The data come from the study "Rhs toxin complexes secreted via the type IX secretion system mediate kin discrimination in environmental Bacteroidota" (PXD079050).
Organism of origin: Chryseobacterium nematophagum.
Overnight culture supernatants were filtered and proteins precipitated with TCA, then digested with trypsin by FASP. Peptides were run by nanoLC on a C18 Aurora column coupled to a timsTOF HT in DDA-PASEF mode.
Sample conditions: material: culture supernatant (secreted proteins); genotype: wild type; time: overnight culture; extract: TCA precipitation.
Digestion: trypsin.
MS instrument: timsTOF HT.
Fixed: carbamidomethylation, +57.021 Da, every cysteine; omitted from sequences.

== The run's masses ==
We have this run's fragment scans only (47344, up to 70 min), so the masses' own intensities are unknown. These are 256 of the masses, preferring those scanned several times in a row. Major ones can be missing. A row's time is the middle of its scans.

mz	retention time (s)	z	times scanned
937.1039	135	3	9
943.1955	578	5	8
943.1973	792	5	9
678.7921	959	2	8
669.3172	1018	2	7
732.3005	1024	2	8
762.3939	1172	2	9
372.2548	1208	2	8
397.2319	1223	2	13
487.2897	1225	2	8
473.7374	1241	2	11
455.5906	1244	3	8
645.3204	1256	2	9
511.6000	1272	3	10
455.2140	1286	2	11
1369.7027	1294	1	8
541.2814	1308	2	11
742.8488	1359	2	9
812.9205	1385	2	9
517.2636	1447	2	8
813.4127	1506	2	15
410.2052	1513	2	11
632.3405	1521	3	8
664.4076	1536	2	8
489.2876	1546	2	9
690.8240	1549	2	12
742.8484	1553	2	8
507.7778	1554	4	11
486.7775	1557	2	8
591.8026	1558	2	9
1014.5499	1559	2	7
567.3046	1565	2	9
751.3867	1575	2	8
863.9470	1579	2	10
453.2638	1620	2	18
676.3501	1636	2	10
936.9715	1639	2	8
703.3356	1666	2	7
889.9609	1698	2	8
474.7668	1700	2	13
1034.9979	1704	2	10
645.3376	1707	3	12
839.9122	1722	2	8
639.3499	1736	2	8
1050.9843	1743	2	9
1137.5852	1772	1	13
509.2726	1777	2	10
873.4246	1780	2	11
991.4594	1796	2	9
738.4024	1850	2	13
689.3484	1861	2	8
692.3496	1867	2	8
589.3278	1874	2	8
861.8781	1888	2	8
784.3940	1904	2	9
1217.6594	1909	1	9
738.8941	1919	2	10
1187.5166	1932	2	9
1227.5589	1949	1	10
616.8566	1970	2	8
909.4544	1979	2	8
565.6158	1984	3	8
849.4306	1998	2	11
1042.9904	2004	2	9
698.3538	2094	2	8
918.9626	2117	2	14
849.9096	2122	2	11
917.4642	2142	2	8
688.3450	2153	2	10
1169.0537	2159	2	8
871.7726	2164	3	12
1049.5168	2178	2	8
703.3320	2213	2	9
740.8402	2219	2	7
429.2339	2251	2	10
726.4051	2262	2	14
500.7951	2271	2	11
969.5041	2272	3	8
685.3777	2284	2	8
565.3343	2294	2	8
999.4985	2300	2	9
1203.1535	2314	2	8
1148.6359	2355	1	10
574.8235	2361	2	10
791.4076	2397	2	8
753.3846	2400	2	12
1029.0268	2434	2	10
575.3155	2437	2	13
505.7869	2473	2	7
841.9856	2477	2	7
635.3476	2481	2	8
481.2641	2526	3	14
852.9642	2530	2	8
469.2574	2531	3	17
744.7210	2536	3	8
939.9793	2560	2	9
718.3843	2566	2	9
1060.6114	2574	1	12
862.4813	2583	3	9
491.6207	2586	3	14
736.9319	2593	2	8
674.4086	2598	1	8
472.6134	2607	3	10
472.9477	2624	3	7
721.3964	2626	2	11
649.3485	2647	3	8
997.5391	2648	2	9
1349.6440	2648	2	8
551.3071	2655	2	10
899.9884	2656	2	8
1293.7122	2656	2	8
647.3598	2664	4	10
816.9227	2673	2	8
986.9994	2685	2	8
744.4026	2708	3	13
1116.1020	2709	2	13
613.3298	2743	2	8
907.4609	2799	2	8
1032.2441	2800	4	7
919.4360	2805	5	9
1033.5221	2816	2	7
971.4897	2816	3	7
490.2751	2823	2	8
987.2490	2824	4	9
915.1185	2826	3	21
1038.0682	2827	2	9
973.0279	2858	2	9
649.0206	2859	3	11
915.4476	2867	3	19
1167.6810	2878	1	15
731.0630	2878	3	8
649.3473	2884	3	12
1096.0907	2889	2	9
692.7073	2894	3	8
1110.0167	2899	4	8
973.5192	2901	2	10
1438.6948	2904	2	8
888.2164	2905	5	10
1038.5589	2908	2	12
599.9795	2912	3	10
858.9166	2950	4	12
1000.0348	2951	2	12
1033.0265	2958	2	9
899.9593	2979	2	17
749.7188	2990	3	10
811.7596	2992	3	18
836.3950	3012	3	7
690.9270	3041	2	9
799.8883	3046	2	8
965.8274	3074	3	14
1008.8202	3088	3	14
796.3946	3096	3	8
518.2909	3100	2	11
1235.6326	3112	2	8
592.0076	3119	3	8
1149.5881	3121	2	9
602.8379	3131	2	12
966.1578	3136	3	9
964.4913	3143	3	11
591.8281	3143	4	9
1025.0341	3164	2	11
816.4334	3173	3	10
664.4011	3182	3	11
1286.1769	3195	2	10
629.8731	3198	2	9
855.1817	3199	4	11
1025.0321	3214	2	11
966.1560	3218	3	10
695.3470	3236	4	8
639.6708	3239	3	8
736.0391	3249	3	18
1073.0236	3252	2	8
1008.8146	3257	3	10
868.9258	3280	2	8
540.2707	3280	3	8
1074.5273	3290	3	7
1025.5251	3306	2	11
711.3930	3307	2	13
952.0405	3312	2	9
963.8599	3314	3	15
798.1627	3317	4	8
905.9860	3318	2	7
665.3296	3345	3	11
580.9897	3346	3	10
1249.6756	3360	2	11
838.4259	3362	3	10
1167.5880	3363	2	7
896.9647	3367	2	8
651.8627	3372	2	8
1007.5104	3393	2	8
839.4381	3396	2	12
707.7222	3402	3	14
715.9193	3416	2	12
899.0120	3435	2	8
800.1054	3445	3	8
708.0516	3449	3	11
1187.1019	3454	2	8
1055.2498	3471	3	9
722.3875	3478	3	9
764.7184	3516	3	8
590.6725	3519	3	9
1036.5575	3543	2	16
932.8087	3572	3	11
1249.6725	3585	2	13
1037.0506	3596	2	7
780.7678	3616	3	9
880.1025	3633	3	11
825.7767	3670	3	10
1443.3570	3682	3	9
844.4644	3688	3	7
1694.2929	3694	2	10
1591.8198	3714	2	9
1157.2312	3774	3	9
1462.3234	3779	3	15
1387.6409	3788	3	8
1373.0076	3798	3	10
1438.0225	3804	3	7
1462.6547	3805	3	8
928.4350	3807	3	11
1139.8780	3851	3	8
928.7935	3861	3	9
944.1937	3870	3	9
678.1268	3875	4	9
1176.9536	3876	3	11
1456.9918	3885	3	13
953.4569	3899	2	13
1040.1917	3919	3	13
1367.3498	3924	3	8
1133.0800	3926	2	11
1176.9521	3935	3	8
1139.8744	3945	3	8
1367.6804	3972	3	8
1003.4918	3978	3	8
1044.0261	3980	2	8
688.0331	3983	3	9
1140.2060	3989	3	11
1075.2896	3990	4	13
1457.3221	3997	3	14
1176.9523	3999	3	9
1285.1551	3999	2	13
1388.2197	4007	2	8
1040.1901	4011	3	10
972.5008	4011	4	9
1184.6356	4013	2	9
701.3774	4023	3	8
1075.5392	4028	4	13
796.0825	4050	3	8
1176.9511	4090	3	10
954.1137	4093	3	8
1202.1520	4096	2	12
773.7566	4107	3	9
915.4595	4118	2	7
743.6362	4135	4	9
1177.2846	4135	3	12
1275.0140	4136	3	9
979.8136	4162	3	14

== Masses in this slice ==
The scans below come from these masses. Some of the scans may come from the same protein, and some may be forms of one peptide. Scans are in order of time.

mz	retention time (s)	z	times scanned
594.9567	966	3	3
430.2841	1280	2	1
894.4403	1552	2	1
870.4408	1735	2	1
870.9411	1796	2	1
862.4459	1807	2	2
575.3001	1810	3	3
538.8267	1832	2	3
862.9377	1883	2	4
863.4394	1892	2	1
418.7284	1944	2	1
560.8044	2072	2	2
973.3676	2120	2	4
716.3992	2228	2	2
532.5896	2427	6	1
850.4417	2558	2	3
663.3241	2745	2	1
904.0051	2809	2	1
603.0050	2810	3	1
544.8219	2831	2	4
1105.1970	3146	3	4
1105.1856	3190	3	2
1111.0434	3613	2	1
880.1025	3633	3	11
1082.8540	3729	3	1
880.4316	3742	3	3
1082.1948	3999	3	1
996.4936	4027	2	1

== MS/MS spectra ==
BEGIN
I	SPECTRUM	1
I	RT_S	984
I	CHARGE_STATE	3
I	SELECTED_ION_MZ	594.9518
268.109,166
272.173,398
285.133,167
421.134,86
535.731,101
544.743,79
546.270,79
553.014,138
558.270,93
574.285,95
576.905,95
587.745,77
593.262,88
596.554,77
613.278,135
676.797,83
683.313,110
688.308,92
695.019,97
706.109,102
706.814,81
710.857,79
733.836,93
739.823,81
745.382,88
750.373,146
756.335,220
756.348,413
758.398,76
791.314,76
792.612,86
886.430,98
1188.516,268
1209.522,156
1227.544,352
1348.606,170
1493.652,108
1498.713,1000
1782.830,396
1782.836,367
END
Assignments: 1498.713 y12, 756.348 b12(2+), 272.173 y2, 1782.836 precursor, 285.133 b2, 1493.652 b12-H2O, 886.430 y7
Best match: FHPKEEEEQKNDPR - possible, 60%; alternatively another sequence or form - possible, 40%

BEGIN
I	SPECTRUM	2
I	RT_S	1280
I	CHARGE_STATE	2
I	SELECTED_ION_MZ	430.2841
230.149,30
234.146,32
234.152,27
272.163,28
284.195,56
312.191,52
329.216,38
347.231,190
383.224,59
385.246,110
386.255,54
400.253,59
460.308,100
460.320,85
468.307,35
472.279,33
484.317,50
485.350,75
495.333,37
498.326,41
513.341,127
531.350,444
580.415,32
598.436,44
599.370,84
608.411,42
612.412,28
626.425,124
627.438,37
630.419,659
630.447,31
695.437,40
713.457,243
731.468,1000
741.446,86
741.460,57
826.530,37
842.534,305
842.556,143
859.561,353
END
Assignments: 731.468 y7, 630.419 y6, 531.350 y5, 859.561 precursor, 713.457 b7, 347.231 y3, 513.341 b5, 626.425 b6, 385.246 internal TVAI, 460.308 y4, 383.224 b4-NH3, 400.253 b4, 284.195 internal VAI, 312.191 b3-NH3, 608.411 b6-H2O, 695.437 b7-H2O, 329.216 b3, 495.333 b5-H2O, 234.146 y2, 230.149 b2, 272.163 internal TVA, 612.412 y6-H2O
Best match: KTVAILSK - confident, 99%

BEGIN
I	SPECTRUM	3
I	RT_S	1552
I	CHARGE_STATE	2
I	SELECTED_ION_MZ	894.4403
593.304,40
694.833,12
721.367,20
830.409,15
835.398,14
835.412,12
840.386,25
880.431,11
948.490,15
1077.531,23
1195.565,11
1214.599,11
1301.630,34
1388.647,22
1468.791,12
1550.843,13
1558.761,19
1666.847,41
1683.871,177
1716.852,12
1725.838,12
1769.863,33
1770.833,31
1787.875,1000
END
Assignments: 1787.875 precursor, 593.304 y5, 1301.630 y11, 840.386 b9, 1077.531 y9, 1388.647 y12, 721.367 y6, 1558.761 y14, 830.409 y15(2+), 948.490 y8, 1716.852 y16, 694.833 y12(2+), 835.412 y7, 1195.565 b12, 1214.599 y10
Best match: AGTGLSSHELNQPGTYR - confident, 99%

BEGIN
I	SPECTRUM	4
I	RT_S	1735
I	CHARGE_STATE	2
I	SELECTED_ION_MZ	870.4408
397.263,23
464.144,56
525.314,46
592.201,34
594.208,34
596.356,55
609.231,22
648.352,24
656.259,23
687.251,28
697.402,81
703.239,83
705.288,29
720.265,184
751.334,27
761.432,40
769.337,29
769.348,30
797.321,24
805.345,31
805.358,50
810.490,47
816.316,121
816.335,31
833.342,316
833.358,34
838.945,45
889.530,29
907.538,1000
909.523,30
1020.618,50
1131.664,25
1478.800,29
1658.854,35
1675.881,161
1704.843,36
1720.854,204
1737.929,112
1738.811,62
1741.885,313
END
Assignments: 907.538 y8, 833.342 b7, 720.265 b6, 816.316 b7-NH3, 703.239 b6-NH3, 697.402 y6, 464.144 b4, 596.356 y5, 805.358 a7, 1020.618 y9, 810.490 y7, 525.314 y4, 592.201 b5, 769.348 b7-CH4SO, 889.530 y8-H2O, 1478.800 y13, 1131.664 y10-NH3, 648.352 internal PLTAQH, 397.263 y3
Best match: M(+15.99)NSDQQIPLTAQHLK - confident, 99%

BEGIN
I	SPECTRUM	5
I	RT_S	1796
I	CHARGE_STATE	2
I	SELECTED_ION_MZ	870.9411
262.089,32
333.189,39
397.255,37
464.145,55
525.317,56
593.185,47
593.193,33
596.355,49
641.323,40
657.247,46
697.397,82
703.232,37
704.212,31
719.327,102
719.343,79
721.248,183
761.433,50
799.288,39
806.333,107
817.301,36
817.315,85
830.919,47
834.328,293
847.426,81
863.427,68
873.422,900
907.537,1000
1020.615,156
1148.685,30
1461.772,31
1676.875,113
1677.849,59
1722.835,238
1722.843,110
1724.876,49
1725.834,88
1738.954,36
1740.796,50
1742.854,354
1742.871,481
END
Compared with scan 4, the neutral mass is about 1.00 Da heavier. The peaks in common include scan 4's b4, y3, y4, y5, y6, y8 and y9. Moved by the same mass: scan 4's b7 to 834.328.
Assignments: 907.537 y8, 834.328 b7, 721.248 b6, 1020.615 y9, 806.333 a7, 697.397 y6, 525.317 y4, 464.145 b4, 596.355 y5, 593.185 b5, 657.247 b6-CH4SO, 703.232 b6-H2O, 397.255 y3, 817.301 b7-NH3, 262.089 b2, 704.212 b6-NH3, 1461.772 y13-H2O, 1148.685 y10
Best match: M(+15.99)NSDQ(+0.98)QIPLTAQHLK - confident, 98%

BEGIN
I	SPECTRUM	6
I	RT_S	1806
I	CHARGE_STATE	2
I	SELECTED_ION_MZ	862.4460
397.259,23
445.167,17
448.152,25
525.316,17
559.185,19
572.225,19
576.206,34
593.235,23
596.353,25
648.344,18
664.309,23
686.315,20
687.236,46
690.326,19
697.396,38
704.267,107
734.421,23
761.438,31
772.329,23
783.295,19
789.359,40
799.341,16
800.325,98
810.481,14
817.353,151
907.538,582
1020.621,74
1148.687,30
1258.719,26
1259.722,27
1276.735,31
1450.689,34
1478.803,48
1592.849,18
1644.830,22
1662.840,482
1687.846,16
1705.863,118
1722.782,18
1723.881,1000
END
Compared with scan 4, the neutral mass is about 15.99 Da lighter. Shared peaks include scan 4's y3, y4, y5, y6, y7, y8, y9 and y13. Shifted by that mass: scan 4's b4 to 448.152, b5 to 576.206, b6 to 704.267, b7 to 817.353.
Assignments: 1723.881 precursor, 907.538 y8, 817.353 b7, 704.267 b6, 800.325 b7-NH3, 1020.621 y9, 1478.803 y13, 687.236 b6-NH3, 789.359 a7, 697.396 y6, 576.206 b5, 1276.735 y11, 1148.687 y10, 1259.722 y11-NH3, 1258.719 y11-H2O, 596.353 y5, 448.152 b4, 397.259 y3, 559.185 b5-NH3, 648.344 internal PLTAQH, 1592.849 y14, 525.316 y4, 445.167 internal NSDQ, 799.341 b7-H2O, 810.481 y7
Best match: MNSDQQIPLTAQHLK - confident, 99%

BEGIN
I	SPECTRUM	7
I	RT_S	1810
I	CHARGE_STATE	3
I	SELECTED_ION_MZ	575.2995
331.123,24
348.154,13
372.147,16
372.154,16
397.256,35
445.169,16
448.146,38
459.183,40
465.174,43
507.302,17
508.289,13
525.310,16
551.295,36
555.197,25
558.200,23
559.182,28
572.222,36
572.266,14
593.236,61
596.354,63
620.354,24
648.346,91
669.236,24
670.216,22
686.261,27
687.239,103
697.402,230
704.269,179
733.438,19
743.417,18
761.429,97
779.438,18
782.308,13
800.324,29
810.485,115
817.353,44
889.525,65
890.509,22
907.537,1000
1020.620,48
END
Same neutral mass as scan 6, in a different charge state and at about the same time. The peaks in common include that scan's b7, y3, y4, y5, y6, y7, y8 and y9.
Assignments: 907.537 y8, 697.402 y6, 704.269 b6, 810.485 y7, 687.239 b6-NH3, 648.346 internal PLTAQH, 889.525 y8-H2O, 596.354 y5, 1020.620 y9, 817.353 b7, 459.183 internal SDQQ, 448.146 b4, 397.256 y3, 800.324 b7-NH3, 559.182 b5-NH3, 686.261 b6-H2O, 331.123 internal SDQ, 558.200 b5-H2O, 890.509 y8-NH3, 507.302 y4-H2O, 525.310 y4, 372.154 internal DQQ, 445.169 internal NSDQ, 508.289 y4-NH3
Best match: MNSDQQIPLTAQHLK - confident, 99%

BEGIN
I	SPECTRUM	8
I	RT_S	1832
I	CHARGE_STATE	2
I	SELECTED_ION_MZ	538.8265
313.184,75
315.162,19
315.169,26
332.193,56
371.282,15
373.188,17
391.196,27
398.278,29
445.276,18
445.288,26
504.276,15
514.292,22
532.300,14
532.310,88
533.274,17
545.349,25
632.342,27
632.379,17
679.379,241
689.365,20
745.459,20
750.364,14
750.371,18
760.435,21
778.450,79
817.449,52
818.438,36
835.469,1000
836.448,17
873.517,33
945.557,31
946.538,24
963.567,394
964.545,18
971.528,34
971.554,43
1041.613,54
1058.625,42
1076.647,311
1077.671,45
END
Assignments: 835.469 y8, 963.567 y9, 1076.647 precursor, 679.379 y6, 532.310 y5, 778.450 y7, 332.193 y3, 817.449 y8-H2O, 818.438 y8-NH3, 873.517 b8, 945.557 y9-H2O, 398.278 b4, 391.196 internal GVFS, 315.169 y3-NH3, 545.349 b5, 946.538 y9-NH3, 514.292 y5-H2O, 760.435 y7-H2O, 745.459 b7, 445.276 y4, 632.379 b6
Best match: LKGVFSLQGK - confident, 99%

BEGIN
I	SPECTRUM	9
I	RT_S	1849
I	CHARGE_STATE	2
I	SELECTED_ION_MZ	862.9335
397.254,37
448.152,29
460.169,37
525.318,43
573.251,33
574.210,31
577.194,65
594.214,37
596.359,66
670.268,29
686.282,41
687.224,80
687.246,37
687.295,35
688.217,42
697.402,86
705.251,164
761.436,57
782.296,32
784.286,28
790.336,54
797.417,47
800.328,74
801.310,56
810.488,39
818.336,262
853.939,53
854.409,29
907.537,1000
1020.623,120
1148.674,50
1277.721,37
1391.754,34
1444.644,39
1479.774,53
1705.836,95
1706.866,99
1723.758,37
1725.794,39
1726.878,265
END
Compared with scan 6, this peptide measures about 0.97 Da heavier. Recurring here: scan 6's y3, y4, y5, y6, y7, y8, y9 and y10. Moved by the same mass: scan 6's b5 to 577.194, b6 to 705.251, b7 to 818.336, y11 to 1277.721, y13 to 1479.774.
Assignments: 907.537 y8, 818.336 b7, 705.251 b6, 1020.623 y9, 697.402 y6, 800.328 b7-H2O, 596.359 y5, 577.194 b5, 801.310 b7-NH3, 853.939 precursor-H2O(2+), 1479.774 y13, 1148.674 y10, 797.417 y14(2+), 525.318 y4, 688.217 b6-NH3, 810.488 y7, 1277.721 y11, 460.169 internal SDQ(+0.98)Q, 397.254 y3, 687.246 b6-H2O, 448.152 b4
Best match: MNSDQ(+0.98)QIPLTAQHLK - confident, 99%

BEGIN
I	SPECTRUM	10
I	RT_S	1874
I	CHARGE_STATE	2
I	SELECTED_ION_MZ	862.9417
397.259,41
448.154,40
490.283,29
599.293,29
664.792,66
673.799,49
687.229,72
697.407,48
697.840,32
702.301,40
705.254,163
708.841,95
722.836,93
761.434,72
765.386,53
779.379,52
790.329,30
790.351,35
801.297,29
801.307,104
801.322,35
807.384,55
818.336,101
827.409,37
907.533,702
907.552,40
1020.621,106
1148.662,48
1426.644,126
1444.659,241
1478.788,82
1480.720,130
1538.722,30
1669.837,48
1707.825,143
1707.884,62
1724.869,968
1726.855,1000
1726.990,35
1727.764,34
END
Same precursor as scan 9 and at about the same time. The peaks in common include that scan's b4, b6, b7, y3, y6, y8, y9 and y10.
Assignments: 1724.869 precursor, 907.533 y8, 705.254 b6, 1020.621 y9, 801.307 b7-NH3, 818.336 b7, 687.229 b6-H2O, 697.407 y6, 1148.662 y10, 397.259 y3, 448.154 b4
Best match: MNSDQ(+0.98)QIPLTAQHLK - possible, 55%; alternatively MN(+0.98)SDQQIPLTAQHLK - unlikely, 25%; alternatively another sequence or form - unlikely, 20%
Too few site-determining ions to place the modification firmly.

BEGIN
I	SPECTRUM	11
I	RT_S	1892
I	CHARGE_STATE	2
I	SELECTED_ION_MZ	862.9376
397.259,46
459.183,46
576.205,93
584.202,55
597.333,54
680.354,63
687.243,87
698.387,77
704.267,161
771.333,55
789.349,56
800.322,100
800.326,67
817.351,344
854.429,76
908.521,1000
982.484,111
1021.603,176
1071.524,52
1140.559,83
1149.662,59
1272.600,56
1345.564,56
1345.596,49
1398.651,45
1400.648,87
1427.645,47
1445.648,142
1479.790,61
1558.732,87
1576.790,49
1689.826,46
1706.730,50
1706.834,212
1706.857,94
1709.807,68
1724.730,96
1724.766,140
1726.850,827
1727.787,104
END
Against scan 6, the neutral mass is about 0.98 Da heavier. Recurring here: scan 6's b5, b6, b7 and y3. Moved by the same mass: that scan's y5 to 597.333, y6 to 698.387, y8 to 908.521, y9 to 1021.603, y10 to 1149.662.
Assignments: 908.521 y8, 817.351 b7, 1021.603 y9, 704.267 b6, 800.322 b7-NH3, 576.205 b5, 687.243 b6-NH3, 698.387 y6, 854.429 precursor-NH3(2+), 1479.790 y13, 1149.662 y10, 597.333 y5, 1576.790 y14-NH3, 397.259 y3, 459.183 internal SDQQ
Best match: MNSDQQIPLTAQ(+0.98)HLK - probable, 95%

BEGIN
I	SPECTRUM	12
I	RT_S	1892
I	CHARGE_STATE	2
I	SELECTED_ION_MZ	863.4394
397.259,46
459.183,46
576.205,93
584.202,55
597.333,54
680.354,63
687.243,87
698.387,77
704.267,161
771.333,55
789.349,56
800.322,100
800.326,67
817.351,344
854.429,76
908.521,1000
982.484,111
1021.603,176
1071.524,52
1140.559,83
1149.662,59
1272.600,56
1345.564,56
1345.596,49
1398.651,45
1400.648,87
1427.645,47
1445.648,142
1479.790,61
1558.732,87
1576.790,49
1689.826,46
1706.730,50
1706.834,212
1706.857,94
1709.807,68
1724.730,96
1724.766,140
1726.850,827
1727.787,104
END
Assignments: 908.521 y8, 817.351 b7, 1021.603 y9, 704.267 b6, 800.322 b7-NH3, 576.205 b5, 687.243 b6-NH3, 698.387 y6, 854.429 precursor-NH3(2+), 1479.790 y13, 1149.662 y10, 597.333 y5, 1576.790 y14-NH3, 397.259 y3, 459.183 internal SDQQ
Best match: MNSDQQIPLTAQ(+0.98)HLK at M+1 - probable, 90%

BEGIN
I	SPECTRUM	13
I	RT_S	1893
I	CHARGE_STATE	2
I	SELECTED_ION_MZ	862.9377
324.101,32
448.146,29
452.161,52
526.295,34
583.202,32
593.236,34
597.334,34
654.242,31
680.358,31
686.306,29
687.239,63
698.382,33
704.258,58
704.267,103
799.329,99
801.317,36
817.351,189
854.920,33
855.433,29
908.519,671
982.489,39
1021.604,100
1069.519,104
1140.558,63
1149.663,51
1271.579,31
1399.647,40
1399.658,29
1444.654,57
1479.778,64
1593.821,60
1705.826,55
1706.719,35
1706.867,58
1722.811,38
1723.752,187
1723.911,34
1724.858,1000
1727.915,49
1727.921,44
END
The same precursor as scan 11 and at about the same time. The peaks in common include scan 11's b6, b7, y5, y6, y8, y9, y10 and y13.
Assignments: 1724.858 precursor, 908.519 y8, 817.351 b7, 704.267 b6, 1021.604 y9, 1479.778 y13, 687.239 b6-NH3, 1593.821 y14, 1149.663 y10, 597.334 y5, 526.295 y4, 698.382 y6, 448.146 b4
Best match: MNSDQQIPLTAQ(+0.98)HLK - probable, 85%; alternatively another sequence or form - unlikely, 15%

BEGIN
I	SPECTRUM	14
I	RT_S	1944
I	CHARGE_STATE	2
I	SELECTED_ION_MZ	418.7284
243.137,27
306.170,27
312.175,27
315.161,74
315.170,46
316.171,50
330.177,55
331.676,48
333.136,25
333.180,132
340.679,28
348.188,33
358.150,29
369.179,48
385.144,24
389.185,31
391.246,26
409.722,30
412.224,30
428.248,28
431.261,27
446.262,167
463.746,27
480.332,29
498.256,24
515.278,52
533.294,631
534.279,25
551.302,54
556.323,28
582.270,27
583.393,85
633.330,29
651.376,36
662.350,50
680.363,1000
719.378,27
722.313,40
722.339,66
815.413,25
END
Assignments: 680.363 y6, 533.294 y5, 446.262 y4, 333.180 y3, 515.278 y5-H2O, 662.350 y6-H2O, 331.676 y6-H2O(2+), 409.722 precursor-H2O(2+), 633.330 b6, 340.679 y6(2+), 428.248 y4-H2O
Best match: GVFSLQ(+0.98)GK - confident, 98%

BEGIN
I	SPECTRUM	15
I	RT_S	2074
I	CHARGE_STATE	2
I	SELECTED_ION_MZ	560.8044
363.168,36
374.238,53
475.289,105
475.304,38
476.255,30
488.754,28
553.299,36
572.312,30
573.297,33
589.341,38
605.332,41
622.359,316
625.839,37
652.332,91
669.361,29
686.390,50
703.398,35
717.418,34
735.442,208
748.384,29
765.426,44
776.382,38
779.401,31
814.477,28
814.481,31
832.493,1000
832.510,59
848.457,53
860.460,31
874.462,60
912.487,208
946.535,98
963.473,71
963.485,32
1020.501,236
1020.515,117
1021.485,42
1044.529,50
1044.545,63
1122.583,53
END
Assignments: 832.493 y7, 622.359 y5, 735.442 y6, 475.289 y4, 946.535 y8, 374.238 y3, 686.390 internal PIFTNL, 605.332 y5-NH3, 363.168 internal FTN, 814.481 y7-H2O, 476.255 internal IFTN
Best match: SSNPIFTNLK - confident, 99%

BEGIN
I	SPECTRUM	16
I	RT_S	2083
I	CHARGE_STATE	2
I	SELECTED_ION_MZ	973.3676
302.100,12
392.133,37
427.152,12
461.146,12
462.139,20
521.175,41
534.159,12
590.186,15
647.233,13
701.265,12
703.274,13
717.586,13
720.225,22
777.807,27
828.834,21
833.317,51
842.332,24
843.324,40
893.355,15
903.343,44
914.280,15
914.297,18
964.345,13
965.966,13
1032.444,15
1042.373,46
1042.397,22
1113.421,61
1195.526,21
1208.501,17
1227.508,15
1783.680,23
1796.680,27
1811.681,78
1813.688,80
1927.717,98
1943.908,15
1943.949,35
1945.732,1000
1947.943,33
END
Assignments: 1945.732 precursor, 1113.421 y9, 833.317 b6, 1042.373 y8, 521.175 y4, 392.133 y3, 777.807 b12(2+), 842.332 b13(2+), 720.225 b5, 1195.526 b9, 462.139 b3, 914.297 y7, 1208.501 y10-H2O, 1032.444 b8, 964.345 precursor-H2O(2+)
Best match: WCDEELAKYDDEEED - confident, 99%

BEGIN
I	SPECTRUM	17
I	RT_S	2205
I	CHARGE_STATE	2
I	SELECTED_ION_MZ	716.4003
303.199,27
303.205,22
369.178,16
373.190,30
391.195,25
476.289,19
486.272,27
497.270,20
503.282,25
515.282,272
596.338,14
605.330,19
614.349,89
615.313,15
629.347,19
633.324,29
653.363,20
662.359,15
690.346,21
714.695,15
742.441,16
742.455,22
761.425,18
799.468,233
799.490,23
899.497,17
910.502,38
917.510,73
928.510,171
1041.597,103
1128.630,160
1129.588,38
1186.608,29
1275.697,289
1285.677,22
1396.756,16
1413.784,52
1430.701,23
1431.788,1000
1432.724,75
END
Compared with scan 14, the neutral mass is about 595.34 Da heavier. Shared peaks include scan 14's b6. Moved by the same mass: scan 14's y3 to 928.510 (y9 here), y4 to 1041.597 (y10 here), y5 to 1128.630 (y11 here), y6 to 1275.697 (y12 here).
Assignments: 1431.788 precursor, 1275.697 y12, 515.282 y5, 799.468 y8, 928.510 y9, 1128.630 y11, 1041.597 y10, 614.349 y6, 917.510 b9, 1129.588 b11, 910.502 y9-H2O, 373.190 b4-H2O, 633.324 b6, 1186.608 b12, 486.272 b5-H2O, 391.195 b4, 1285.677 b13, 303.205 y3, 690.346 b7, 497.270 y5-H2O, 629.347 y12-H2O(2+), 605.330 a6, 899.497 b9-H2O, 369.178 internal VPDG, 742.441 y7, 615.313 b6-H2O, 596.338 y6-H2O
Best match: GVFSLQ(+0.98)GKVPDGVK - confident, 99%

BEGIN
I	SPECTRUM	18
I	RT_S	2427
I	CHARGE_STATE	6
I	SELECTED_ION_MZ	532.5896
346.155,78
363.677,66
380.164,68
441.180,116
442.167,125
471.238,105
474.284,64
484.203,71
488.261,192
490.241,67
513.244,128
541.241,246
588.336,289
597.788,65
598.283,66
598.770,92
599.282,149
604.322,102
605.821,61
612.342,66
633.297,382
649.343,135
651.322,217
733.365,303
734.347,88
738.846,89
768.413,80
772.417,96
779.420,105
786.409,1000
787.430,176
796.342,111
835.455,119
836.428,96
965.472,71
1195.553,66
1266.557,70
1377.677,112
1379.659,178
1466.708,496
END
Assignments: none
Best match: unassigned

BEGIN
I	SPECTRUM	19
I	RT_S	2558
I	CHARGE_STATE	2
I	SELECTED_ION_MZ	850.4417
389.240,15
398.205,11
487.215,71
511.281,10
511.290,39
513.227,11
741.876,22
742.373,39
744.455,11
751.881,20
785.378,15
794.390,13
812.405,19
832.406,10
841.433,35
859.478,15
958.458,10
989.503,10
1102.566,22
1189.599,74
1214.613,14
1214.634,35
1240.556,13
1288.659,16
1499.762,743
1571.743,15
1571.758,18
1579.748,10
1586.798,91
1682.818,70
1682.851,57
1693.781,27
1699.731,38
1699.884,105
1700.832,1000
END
Assignments: 1499.762 y13, 1699.884 precursor, 1586.798 y14, 1189.599 y10, 511.290 b5, 841.433 precursor-H2O(2+), 1102.566 y9, 741.876 y13-NH3(2+), 1288.659 y11, 859.478 y7, 389.240 y3, 744.455 y6, 398.205 internal SPNV
Best match: ISPNVSDQDLEILEK - confident, 99%

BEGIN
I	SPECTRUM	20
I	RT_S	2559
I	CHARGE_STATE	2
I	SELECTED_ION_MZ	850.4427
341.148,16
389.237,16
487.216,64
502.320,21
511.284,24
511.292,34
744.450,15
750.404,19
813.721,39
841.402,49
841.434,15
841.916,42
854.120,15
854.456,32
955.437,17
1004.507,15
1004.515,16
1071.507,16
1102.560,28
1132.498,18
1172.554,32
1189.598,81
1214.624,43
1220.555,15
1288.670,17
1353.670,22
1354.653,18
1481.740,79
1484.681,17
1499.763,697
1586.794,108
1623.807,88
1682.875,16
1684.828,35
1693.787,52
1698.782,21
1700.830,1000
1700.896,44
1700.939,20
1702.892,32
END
The same precursor as scan 19 and at about the same time. Recurring here: that scan's b5, y3, y6, y9, y10, y11, y13 and y14.
Assignments: 1499.763 y13, 1586.794 y14, 1189.598 y10, 1481.740 y13-H2O, 841.402 b8, 841.916 precursor-NH3(2+), 1172.554 y10-NH3, 1102.560 y9, 511.284 b5, 502.320 y4, 1288.670 y11, 389.237 y3, 744.450 y6, 841.434 precursor-H2O(2+)
Best match: ISPNVSDQDLEILEK - confident, 99%

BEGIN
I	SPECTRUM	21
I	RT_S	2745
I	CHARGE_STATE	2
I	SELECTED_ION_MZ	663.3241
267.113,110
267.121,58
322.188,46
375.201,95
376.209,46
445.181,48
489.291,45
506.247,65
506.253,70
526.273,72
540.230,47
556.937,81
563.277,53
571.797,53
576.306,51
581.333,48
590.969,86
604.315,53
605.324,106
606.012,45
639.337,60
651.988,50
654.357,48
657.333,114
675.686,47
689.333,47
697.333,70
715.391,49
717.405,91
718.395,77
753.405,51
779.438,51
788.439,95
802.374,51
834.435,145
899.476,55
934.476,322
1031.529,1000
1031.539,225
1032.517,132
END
Assignments: 1031.529 y9, 934.476 y8, 657.333 internal PTDLVM, 267.113 a2, 605.324 y5, 375.201 y3, 718.395 y6, 506.247 y4, 802.374 b7-H2O
Best match: MYPTDLVMPMK - confident, 99%

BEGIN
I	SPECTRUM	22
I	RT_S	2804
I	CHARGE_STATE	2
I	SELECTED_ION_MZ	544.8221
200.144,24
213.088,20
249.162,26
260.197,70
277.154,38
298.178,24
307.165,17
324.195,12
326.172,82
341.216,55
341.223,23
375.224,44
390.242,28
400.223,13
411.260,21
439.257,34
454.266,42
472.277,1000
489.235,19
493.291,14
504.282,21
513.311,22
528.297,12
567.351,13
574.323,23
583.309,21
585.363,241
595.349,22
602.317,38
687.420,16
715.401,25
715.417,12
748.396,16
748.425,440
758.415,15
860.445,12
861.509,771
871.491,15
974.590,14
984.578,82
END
Assignments: 472.277 y4, 861.509 y7, 748.425 y6, 585.363 y5, 326.172 internal LPD, 260.197 y2, 341.216 b3, 375.224 y3, 454.266 y4-H2O, 277.154 internal IY, 439.257 internal LPDL, 390.242 internal IYL, 249.162 internal IY-CO, 504.282 b4, 213.088 internal PD, 489.235 internal YLPD, 567.351 y5-H2O, 324.195 b3-NH3
Best match: INIYLPDLK - possible, 60%; alternatively INYILPDLK - unlikely, 15%; alternatively another sequence or form - unlikely, 25%
The order of two neighbouring residues is in doubt.

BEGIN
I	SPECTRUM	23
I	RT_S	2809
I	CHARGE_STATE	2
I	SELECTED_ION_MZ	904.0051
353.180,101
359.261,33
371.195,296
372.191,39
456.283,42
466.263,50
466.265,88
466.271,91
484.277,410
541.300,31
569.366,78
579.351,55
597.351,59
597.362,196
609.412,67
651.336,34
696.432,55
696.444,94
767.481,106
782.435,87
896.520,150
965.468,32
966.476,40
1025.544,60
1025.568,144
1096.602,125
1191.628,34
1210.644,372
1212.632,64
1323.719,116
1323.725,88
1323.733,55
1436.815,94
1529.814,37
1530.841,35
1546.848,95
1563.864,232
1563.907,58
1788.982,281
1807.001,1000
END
Assignments: 1807.001 precursor, 484.277 b4, 1210.644 y11, 371.195 b3, 597.362 b5, 896.520 y8, 1025.568 y9, 1096.602 y10, 767.481 y7, 353.180 b3-H2O, 1546.848 y14-H2O, 1436.815 y13, 696.444 y6, 1323.725 y12, 466.265 b4-H2O, 782.435 b7, 569.366 a5, 609.412 y5, 579.351 b5-H2O, 456.283 a4, 359.261 y3
Best match: ELQLINAEEASHLIVK - confident, 99%

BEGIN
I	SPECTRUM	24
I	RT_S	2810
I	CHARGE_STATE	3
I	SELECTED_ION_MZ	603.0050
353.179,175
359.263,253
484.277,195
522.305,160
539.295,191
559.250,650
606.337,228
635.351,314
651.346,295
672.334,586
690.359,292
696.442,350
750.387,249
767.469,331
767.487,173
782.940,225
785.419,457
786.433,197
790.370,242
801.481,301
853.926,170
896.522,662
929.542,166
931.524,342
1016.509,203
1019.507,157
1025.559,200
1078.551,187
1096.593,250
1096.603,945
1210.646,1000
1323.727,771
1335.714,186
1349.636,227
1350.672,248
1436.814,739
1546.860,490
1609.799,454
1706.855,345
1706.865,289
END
Same neutral mass as scan 23, at another charge and at about the same time. Shared peaks include scan 23's y3, y6, y8, y9, y10, y11, y12 and y13.
Assignments: 1210.646 y11, 1096.603 y10, 1323.727 y12, 1436.814 y13, 896.522 y8, 1546.860 y14-H2O, 696.442 y6, 359.263 y3, 782.940 y14(2+), 1025.559 y9, 484.277 b4, 353.179 b3-H2O
Best match: ELQLINAEEASHLIVK - confident, 99%

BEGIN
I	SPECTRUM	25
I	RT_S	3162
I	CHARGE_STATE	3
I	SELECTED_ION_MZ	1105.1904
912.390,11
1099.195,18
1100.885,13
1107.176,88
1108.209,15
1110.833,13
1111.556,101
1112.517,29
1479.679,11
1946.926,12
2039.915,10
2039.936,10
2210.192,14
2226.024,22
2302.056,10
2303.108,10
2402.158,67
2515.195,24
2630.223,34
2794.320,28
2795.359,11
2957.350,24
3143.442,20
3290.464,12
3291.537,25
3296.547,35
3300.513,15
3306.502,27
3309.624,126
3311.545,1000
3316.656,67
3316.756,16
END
Assignments: 2402.158 y22, 2794.320 y25, 2957.350 y26, 3143.442 y27, 1099.195 precursor-H2O(3+), 1946.926 y17, 912.390 b7, 2039.915 b18
Best match: GLWYYDNPSGTIN(+0.98)GGTWRPFEPTACSIPR - possible, 45%; alternatively another sequence or form - possible, 55%

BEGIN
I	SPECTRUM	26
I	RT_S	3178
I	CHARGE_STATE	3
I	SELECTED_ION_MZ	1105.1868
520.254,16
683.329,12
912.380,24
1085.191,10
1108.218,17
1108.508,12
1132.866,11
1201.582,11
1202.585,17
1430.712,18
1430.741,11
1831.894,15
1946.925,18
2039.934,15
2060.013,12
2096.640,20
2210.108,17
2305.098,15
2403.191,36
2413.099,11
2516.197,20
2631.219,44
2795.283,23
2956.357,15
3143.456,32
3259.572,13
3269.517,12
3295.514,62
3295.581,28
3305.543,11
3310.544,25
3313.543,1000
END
Assignments: 3313.543 precursor, 2631.219 y24, 3143.456 y27, 912.380 b7, 2516.197 y23, 1430.712 y12, 1946.925 y17, 520.254 b4, 2305.098 y21, 2039.934 b18, 1831.894 y16, 2060.013 y18, 683.329 b5, 1201.582 y22(2+), 2413.099 b21
Best match: GLWYYDNPSGTIN(+0.98)GGTWRPFEPTACSIPR - probable, 85%; alternatively another sequence or form - unlikely, 15%

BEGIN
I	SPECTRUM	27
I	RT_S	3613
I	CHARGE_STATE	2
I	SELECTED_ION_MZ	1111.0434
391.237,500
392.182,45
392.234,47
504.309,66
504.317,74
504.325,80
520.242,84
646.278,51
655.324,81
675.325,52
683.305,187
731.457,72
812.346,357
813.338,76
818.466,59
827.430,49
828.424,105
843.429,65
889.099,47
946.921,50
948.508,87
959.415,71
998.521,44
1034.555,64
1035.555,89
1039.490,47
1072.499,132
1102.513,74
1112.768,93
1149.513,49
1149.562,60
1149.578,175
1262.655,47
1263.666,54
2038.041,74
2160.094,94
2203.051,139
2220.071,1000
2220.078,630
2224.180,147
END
Assignments: 391.237 y3, 812.346 b7, 683.305 b6, 1149.578 y10, 1072.499 b9, 520.242 b5, 504.317 y4, 1102.513 precursor-NH3(2+), 959.415 b8, 1034.555 y9, 818.466 y7, 1263.666 y11 13C, 1262.655 y11, 392.182 internal YVE
Best match: AGYVEYEFLDSESNLLPFK - confident, 99%

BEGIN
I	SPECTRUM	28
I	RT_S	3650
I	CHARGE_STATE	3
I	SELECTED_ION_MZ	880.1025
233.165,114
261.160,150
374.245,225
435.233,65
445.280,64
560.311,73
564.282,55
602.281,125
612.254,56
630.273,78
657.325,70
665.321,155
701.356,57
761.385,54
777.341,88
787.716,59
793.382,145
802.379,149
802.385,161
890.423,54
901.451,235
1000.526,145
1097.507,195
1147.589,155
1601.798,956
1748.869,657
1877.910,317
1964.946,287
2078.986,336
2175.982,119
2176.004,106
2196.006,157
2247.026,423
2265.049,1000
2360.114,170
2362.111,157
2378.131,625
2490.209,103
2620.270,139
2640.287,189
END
Assignments: 2265.049 y19, 1601.798 y13, 1748.869 y14, 2378.131 y20, 2247.026 y19-H2O, 2078.986 y17, 1877.910 y15, 1964.946 y16, 901.451 y7, 374.245 b3, 1097.507 y18(2+), 2360.114 y20-H2O, 802.385 y6, 1147.589 y9, 665.321 y5, 261.160 b2, 1000.526 y8, 793.382 y20(3+), 602.281 internal PEDLF, 233.165 a2, 2176.004 y18-H2O, 560.311 b5, 657.325 b6-NH3, 435.233 y3, 445.280 b4, 701.356 internal PEDLFV, 564.282 y4, 761.385 b7, 890.423 b8
Best match: FLLADNSEFPEDLFVVHTEYPR - confident, 99%

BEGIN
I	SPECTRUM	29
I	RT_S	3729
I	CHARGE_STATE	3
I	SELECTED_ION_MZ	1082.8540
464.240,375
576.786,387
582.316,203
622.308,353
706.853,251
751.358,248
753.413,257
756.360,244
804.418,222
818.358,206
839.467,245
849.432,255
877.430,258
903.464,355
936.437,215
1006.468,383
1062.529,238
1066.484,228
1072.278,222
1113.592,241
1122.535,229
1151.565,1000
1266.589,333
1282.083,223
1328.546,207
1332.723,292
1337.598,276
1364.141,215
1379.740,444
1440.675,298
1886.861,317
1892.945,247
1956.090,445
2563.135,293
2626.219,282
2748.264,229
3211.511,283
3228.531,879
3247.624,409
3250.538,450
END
Assignments: 1151.565 y11, 1266.589 y12, 1886.861 y18, 1440.675 y14, 2563.135 y26, 753.413 b8-NH3, 1892.945 b20, 839.467 b9-H2O, 756.360 y15(2+), 1066.484 y21(2+), 1282.083 y26(2+), 804.418 y8
Best match: LANSIAISSAAN(+0.98)SSAFIDASSDPSYNATTNVGK at M+1 - likely, 70%; alternatively LAN(+0.98)SIAISSAAN(+0.98)SSAFIDASSDPSYNATTNVGK - unlikely, 15%; alternatively another sequence or form - unlikely, 15%
Either deamidation, or the instrument picked a heavier isotope.

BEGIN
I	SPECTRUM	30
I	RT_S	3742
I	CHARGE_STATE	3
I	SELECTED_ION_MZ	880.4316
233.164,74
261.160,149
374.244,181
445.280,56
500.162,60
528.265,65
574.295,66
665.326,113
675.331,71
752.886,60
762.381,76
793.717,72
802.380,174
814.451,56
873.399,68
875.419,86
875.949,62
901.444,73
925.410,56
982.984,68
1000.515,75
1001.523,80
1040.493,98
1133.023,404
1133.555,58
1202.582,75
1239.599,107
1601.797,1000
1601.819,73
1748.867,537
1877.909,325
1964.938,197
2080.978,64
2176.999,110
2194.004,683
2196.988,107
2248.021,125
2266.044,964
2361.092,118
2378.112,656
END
Assignments: 1601.797 y13, 2194.004 y18, 2378.112 y20, 1748.867 y14, 1133.023 y19(2+), 1877.909 y15, 1964.938 y16, 374.244 b3, 802.380 y6, 261.160 b2, 2248.021 y19-NH3, 2361.092 y20-NH3, 665.326 y5, 2176.999 y18-NH3, 1001.523 y8 13C, 1000.515 y8, 233.164 a2, 901.444 y7, 982.984 y16(2+), 873.399 b8-NH3, 574.295 y9(2+), 752.886 y12(2+), 445.280 b4
Best match: FLLADNSEFPEDLFVVHTEYPR at M+1 - possible, 45%; alternatively FLLADN(+0.98)SEFPEDLFVVHTEYPR - possible, 45%
Either deamidation, or the instrument picked a heavier isotope.

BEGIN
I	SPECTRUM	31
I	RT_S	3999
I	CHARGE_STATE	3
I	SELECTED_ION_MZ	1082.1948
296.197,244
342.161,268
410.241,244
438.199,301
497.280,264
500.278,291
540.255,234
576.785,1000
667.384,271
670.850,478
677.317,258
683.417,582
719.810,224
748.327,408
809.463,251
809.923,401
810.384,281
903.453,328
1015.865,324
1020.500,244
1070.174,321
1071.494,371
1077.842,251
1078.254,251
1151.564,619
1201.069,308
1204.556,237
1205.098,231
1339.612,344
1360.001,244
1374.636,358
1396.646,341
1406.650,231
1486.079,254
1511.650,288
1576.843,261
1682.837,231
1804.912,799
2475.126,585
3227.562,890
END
Assignments: 1804.912 b19, 1151.564 y11, 2475.126 y25, 683.417 b7, 500.278 y5-H2O, 677.317 y13(2+)
Best match: LANSIAISSAANSSAFIDASSDPSYNATTNVGK - possible, 60%; alternatively another sequence or form - possible, 40%

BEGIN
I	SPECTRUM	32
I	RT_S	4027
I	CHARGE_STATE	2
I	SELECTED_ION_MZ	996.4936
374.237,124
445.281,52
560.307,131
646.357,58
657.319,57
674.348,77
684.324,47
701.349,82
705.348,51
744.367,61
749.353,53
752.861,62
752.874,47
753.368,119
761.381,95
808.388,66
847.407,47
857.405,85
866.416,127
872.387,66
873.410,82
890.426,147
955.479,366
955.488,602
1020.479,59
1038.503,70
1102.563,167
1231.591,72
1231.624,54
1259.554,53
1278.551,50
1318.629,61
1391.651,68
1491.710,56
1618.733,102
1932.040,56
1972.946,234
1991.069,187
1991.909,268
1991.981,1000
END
Against scan 28, the neutral mass is about 646.31 Da lighter. The peaks in common include scan 28's b3, b4, b5, b7 and b8. Moved by the same mass: scan 28's y13 to 955.488 (y8 here), y14 to 1102.563 (y9 here), y15 to 1231.591 (y10 here), y16 to 1318.629 (y11 here), y19 to 1618.733 (y14 here).
Assignments: 1991.981 precursor, 955.488 y8, 1102.563 y9, 890.426 b8, 560.307 b5, 866.416 y15(2+), 374.237 b3, 1618.733 y14, 761.381 b7, 857.405 y15-H2O(2+), 873.410 b8-NH3, 701.349 internal PEDLFV, 674.348 b6, 1231.591 y10, 744.367 b7-NH3, 1318.629 y11, 1020.479 b9-NH3, 646.357 a6, 657.319 b6-NH3, 1491.710 b13, 445.281 b4
Best match: FLLADNSEFPEDLFVVH - confident, 99%

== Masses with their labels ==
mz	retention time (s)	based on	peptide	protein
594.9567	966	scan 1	FHPKEEEEQKNDPR (uncertain)	DUF177 domain-containing protein (A0A3M7TKG2), if the peptide is right
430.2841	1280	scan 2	KTVAILSK	Aerolysin family beta-barrel pore-forming toxin (A0A3M7LCF7)
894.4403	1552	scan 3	AGTGLSSHELNQPGTYR	ileS
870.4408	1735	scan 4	M(+15.99)NSDQQIPLTAQHLK	Aerolysin family beta-barrel pore-forming toxin (A0A3M7LCF7)
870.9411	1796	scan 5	M(+15.99)NSDQ(+0.98)QIPLTAQHLK	Aerolysin family beta-barrel pore-forming toxin (A0A3M7LCF7)
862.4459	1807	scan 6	MNSDQQIPLTAQHLK	Aerolysin family beta-barrel pore-forming toxin (A0A3M7LCF7)
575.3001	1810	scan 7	MNSDQQIPLTAQHLK	Aerolysin family beta-barrel pore-forming toxin (A0A3M7LCF7)
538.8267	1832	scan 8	LKGVFSLQGK	Aerolysin family beta-barrel pore-forming toxin (A0A3M7LCF7)
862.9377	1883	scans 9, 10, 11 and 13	MNSDQ(+0.98)QIPLTAQHLK	Aerolysin family beta-barrel pore-forming toxin (A0A3M7LCF7)
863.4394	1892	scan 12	MNSDQQIPLTAQ(+0.98)HLK at M+1	Aerolysin family beta-barrel pore-forming toxin (A0A3M7LCF7)
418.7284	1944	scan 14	GVFSLQ(+0.98)GK	Aerolysin family beta-barrel pore-forming toxin (A0A3M7LCF7)
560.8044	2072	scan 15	SSNPIFTNLK	Uncharacterized protein (A0A3M7LG17)
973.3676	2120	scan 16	WCDEELAKYDDEEED	Uncharacterized protein (A0A3M7TKH7)
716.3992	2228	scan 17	GVFSLQ(+0.98)GKVPDGVK	Aerolysin family beta-barrel pore-forming toxin (A0A3M7LCF7)
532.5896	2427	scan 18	no label	-
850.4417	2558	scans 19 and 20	ISPNVSDQDLEILEK	DUF177 domain-containing protein (A0A3M7TKG2)
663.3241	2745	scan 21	MYPTDLVMPMK	BrxA/BrxB family bacilliredoxin (A0A3M7LGQ2)
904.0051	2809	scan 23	ELQLINAEEASHLIVK	ileS
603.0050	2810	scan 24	ELQLINAEEASHLIVK	ileS
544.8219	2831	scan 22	INIYLPDLK (uncertain)	-
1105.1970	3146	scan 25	GLWYYDNPSGTIN(+0.98)GGTWRPFEPTACSIPR (only a guess)	Uncharacterized protein (A0A3M7LG17), if the peptide is right
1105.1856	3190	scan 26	GLWYYDNPSGTIN(+0.98)GGTWRPFEPTACSIPR	Uncharacterized protein (A0A3M7LG17)
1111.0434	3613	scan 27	AGYVEYEFLDSESNLLPFK	Porin (A0A3M7LCQ2)
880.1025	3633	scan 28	FLLADNSEFPEDLFVVHTEYPR	Uncharacterized protein (A0A3M7TKH7)
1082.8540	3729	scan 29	LANSIAISSAAN(+0.98)SSAFIDASSDPSYNATTNVGK at M+1 (uncertain)	Uncharacterized protein (A0A3M7LG17)
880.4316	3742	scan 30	FLLADNSEFPEDLFVVHTEYPR at M+1 (uncertain)	Uncharacterized protein (A0A3M7TKH7)
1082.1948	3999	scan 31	LANSIAISSAANSSAFIDASSDPSYNATTNVGK (uncertain)	Uncharacterized protein (A0A3M7LG17), if the peptide is right
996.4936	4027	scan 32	FLLADNSEFPEDLFVVH	Uncharacterized protein (A0A3M7TKH7)

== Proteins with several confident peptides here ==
- Scans 2, 4, 5, 6, 7, 8, 9, 10, 11, 12, 13, 14 and 17: 5 peptides of Aerolysin family beta-barrel pore-forming toxin (D1632_08630, A0A3M7LCF7). These scans cover residues 74-88, 103-118 and 252-259 of its 330 residues.
- Scans 3, 23 and 24: 2 peptides of Isoleucine--tRNA ligase (ileS, A0A3M7LEV7). These scans cover residues 186-202 and 947-962 of its 1129 residues.
- Scans 15, 26 and 29: 3 peptides of Uncharacterized protein (D1632_03360, A0A3M7LG17). These scans cover residues 29-61 and 117-155 of its 165 residues. Scans 25 and 31 may belong here too.
- Scans 16, 28, 30 and 32: 3 peptides of Uncharacterized protein (D1631_12580, A0A3M7TKH7). These scans cover residues 6-27 and 65-79 of its 79 residues.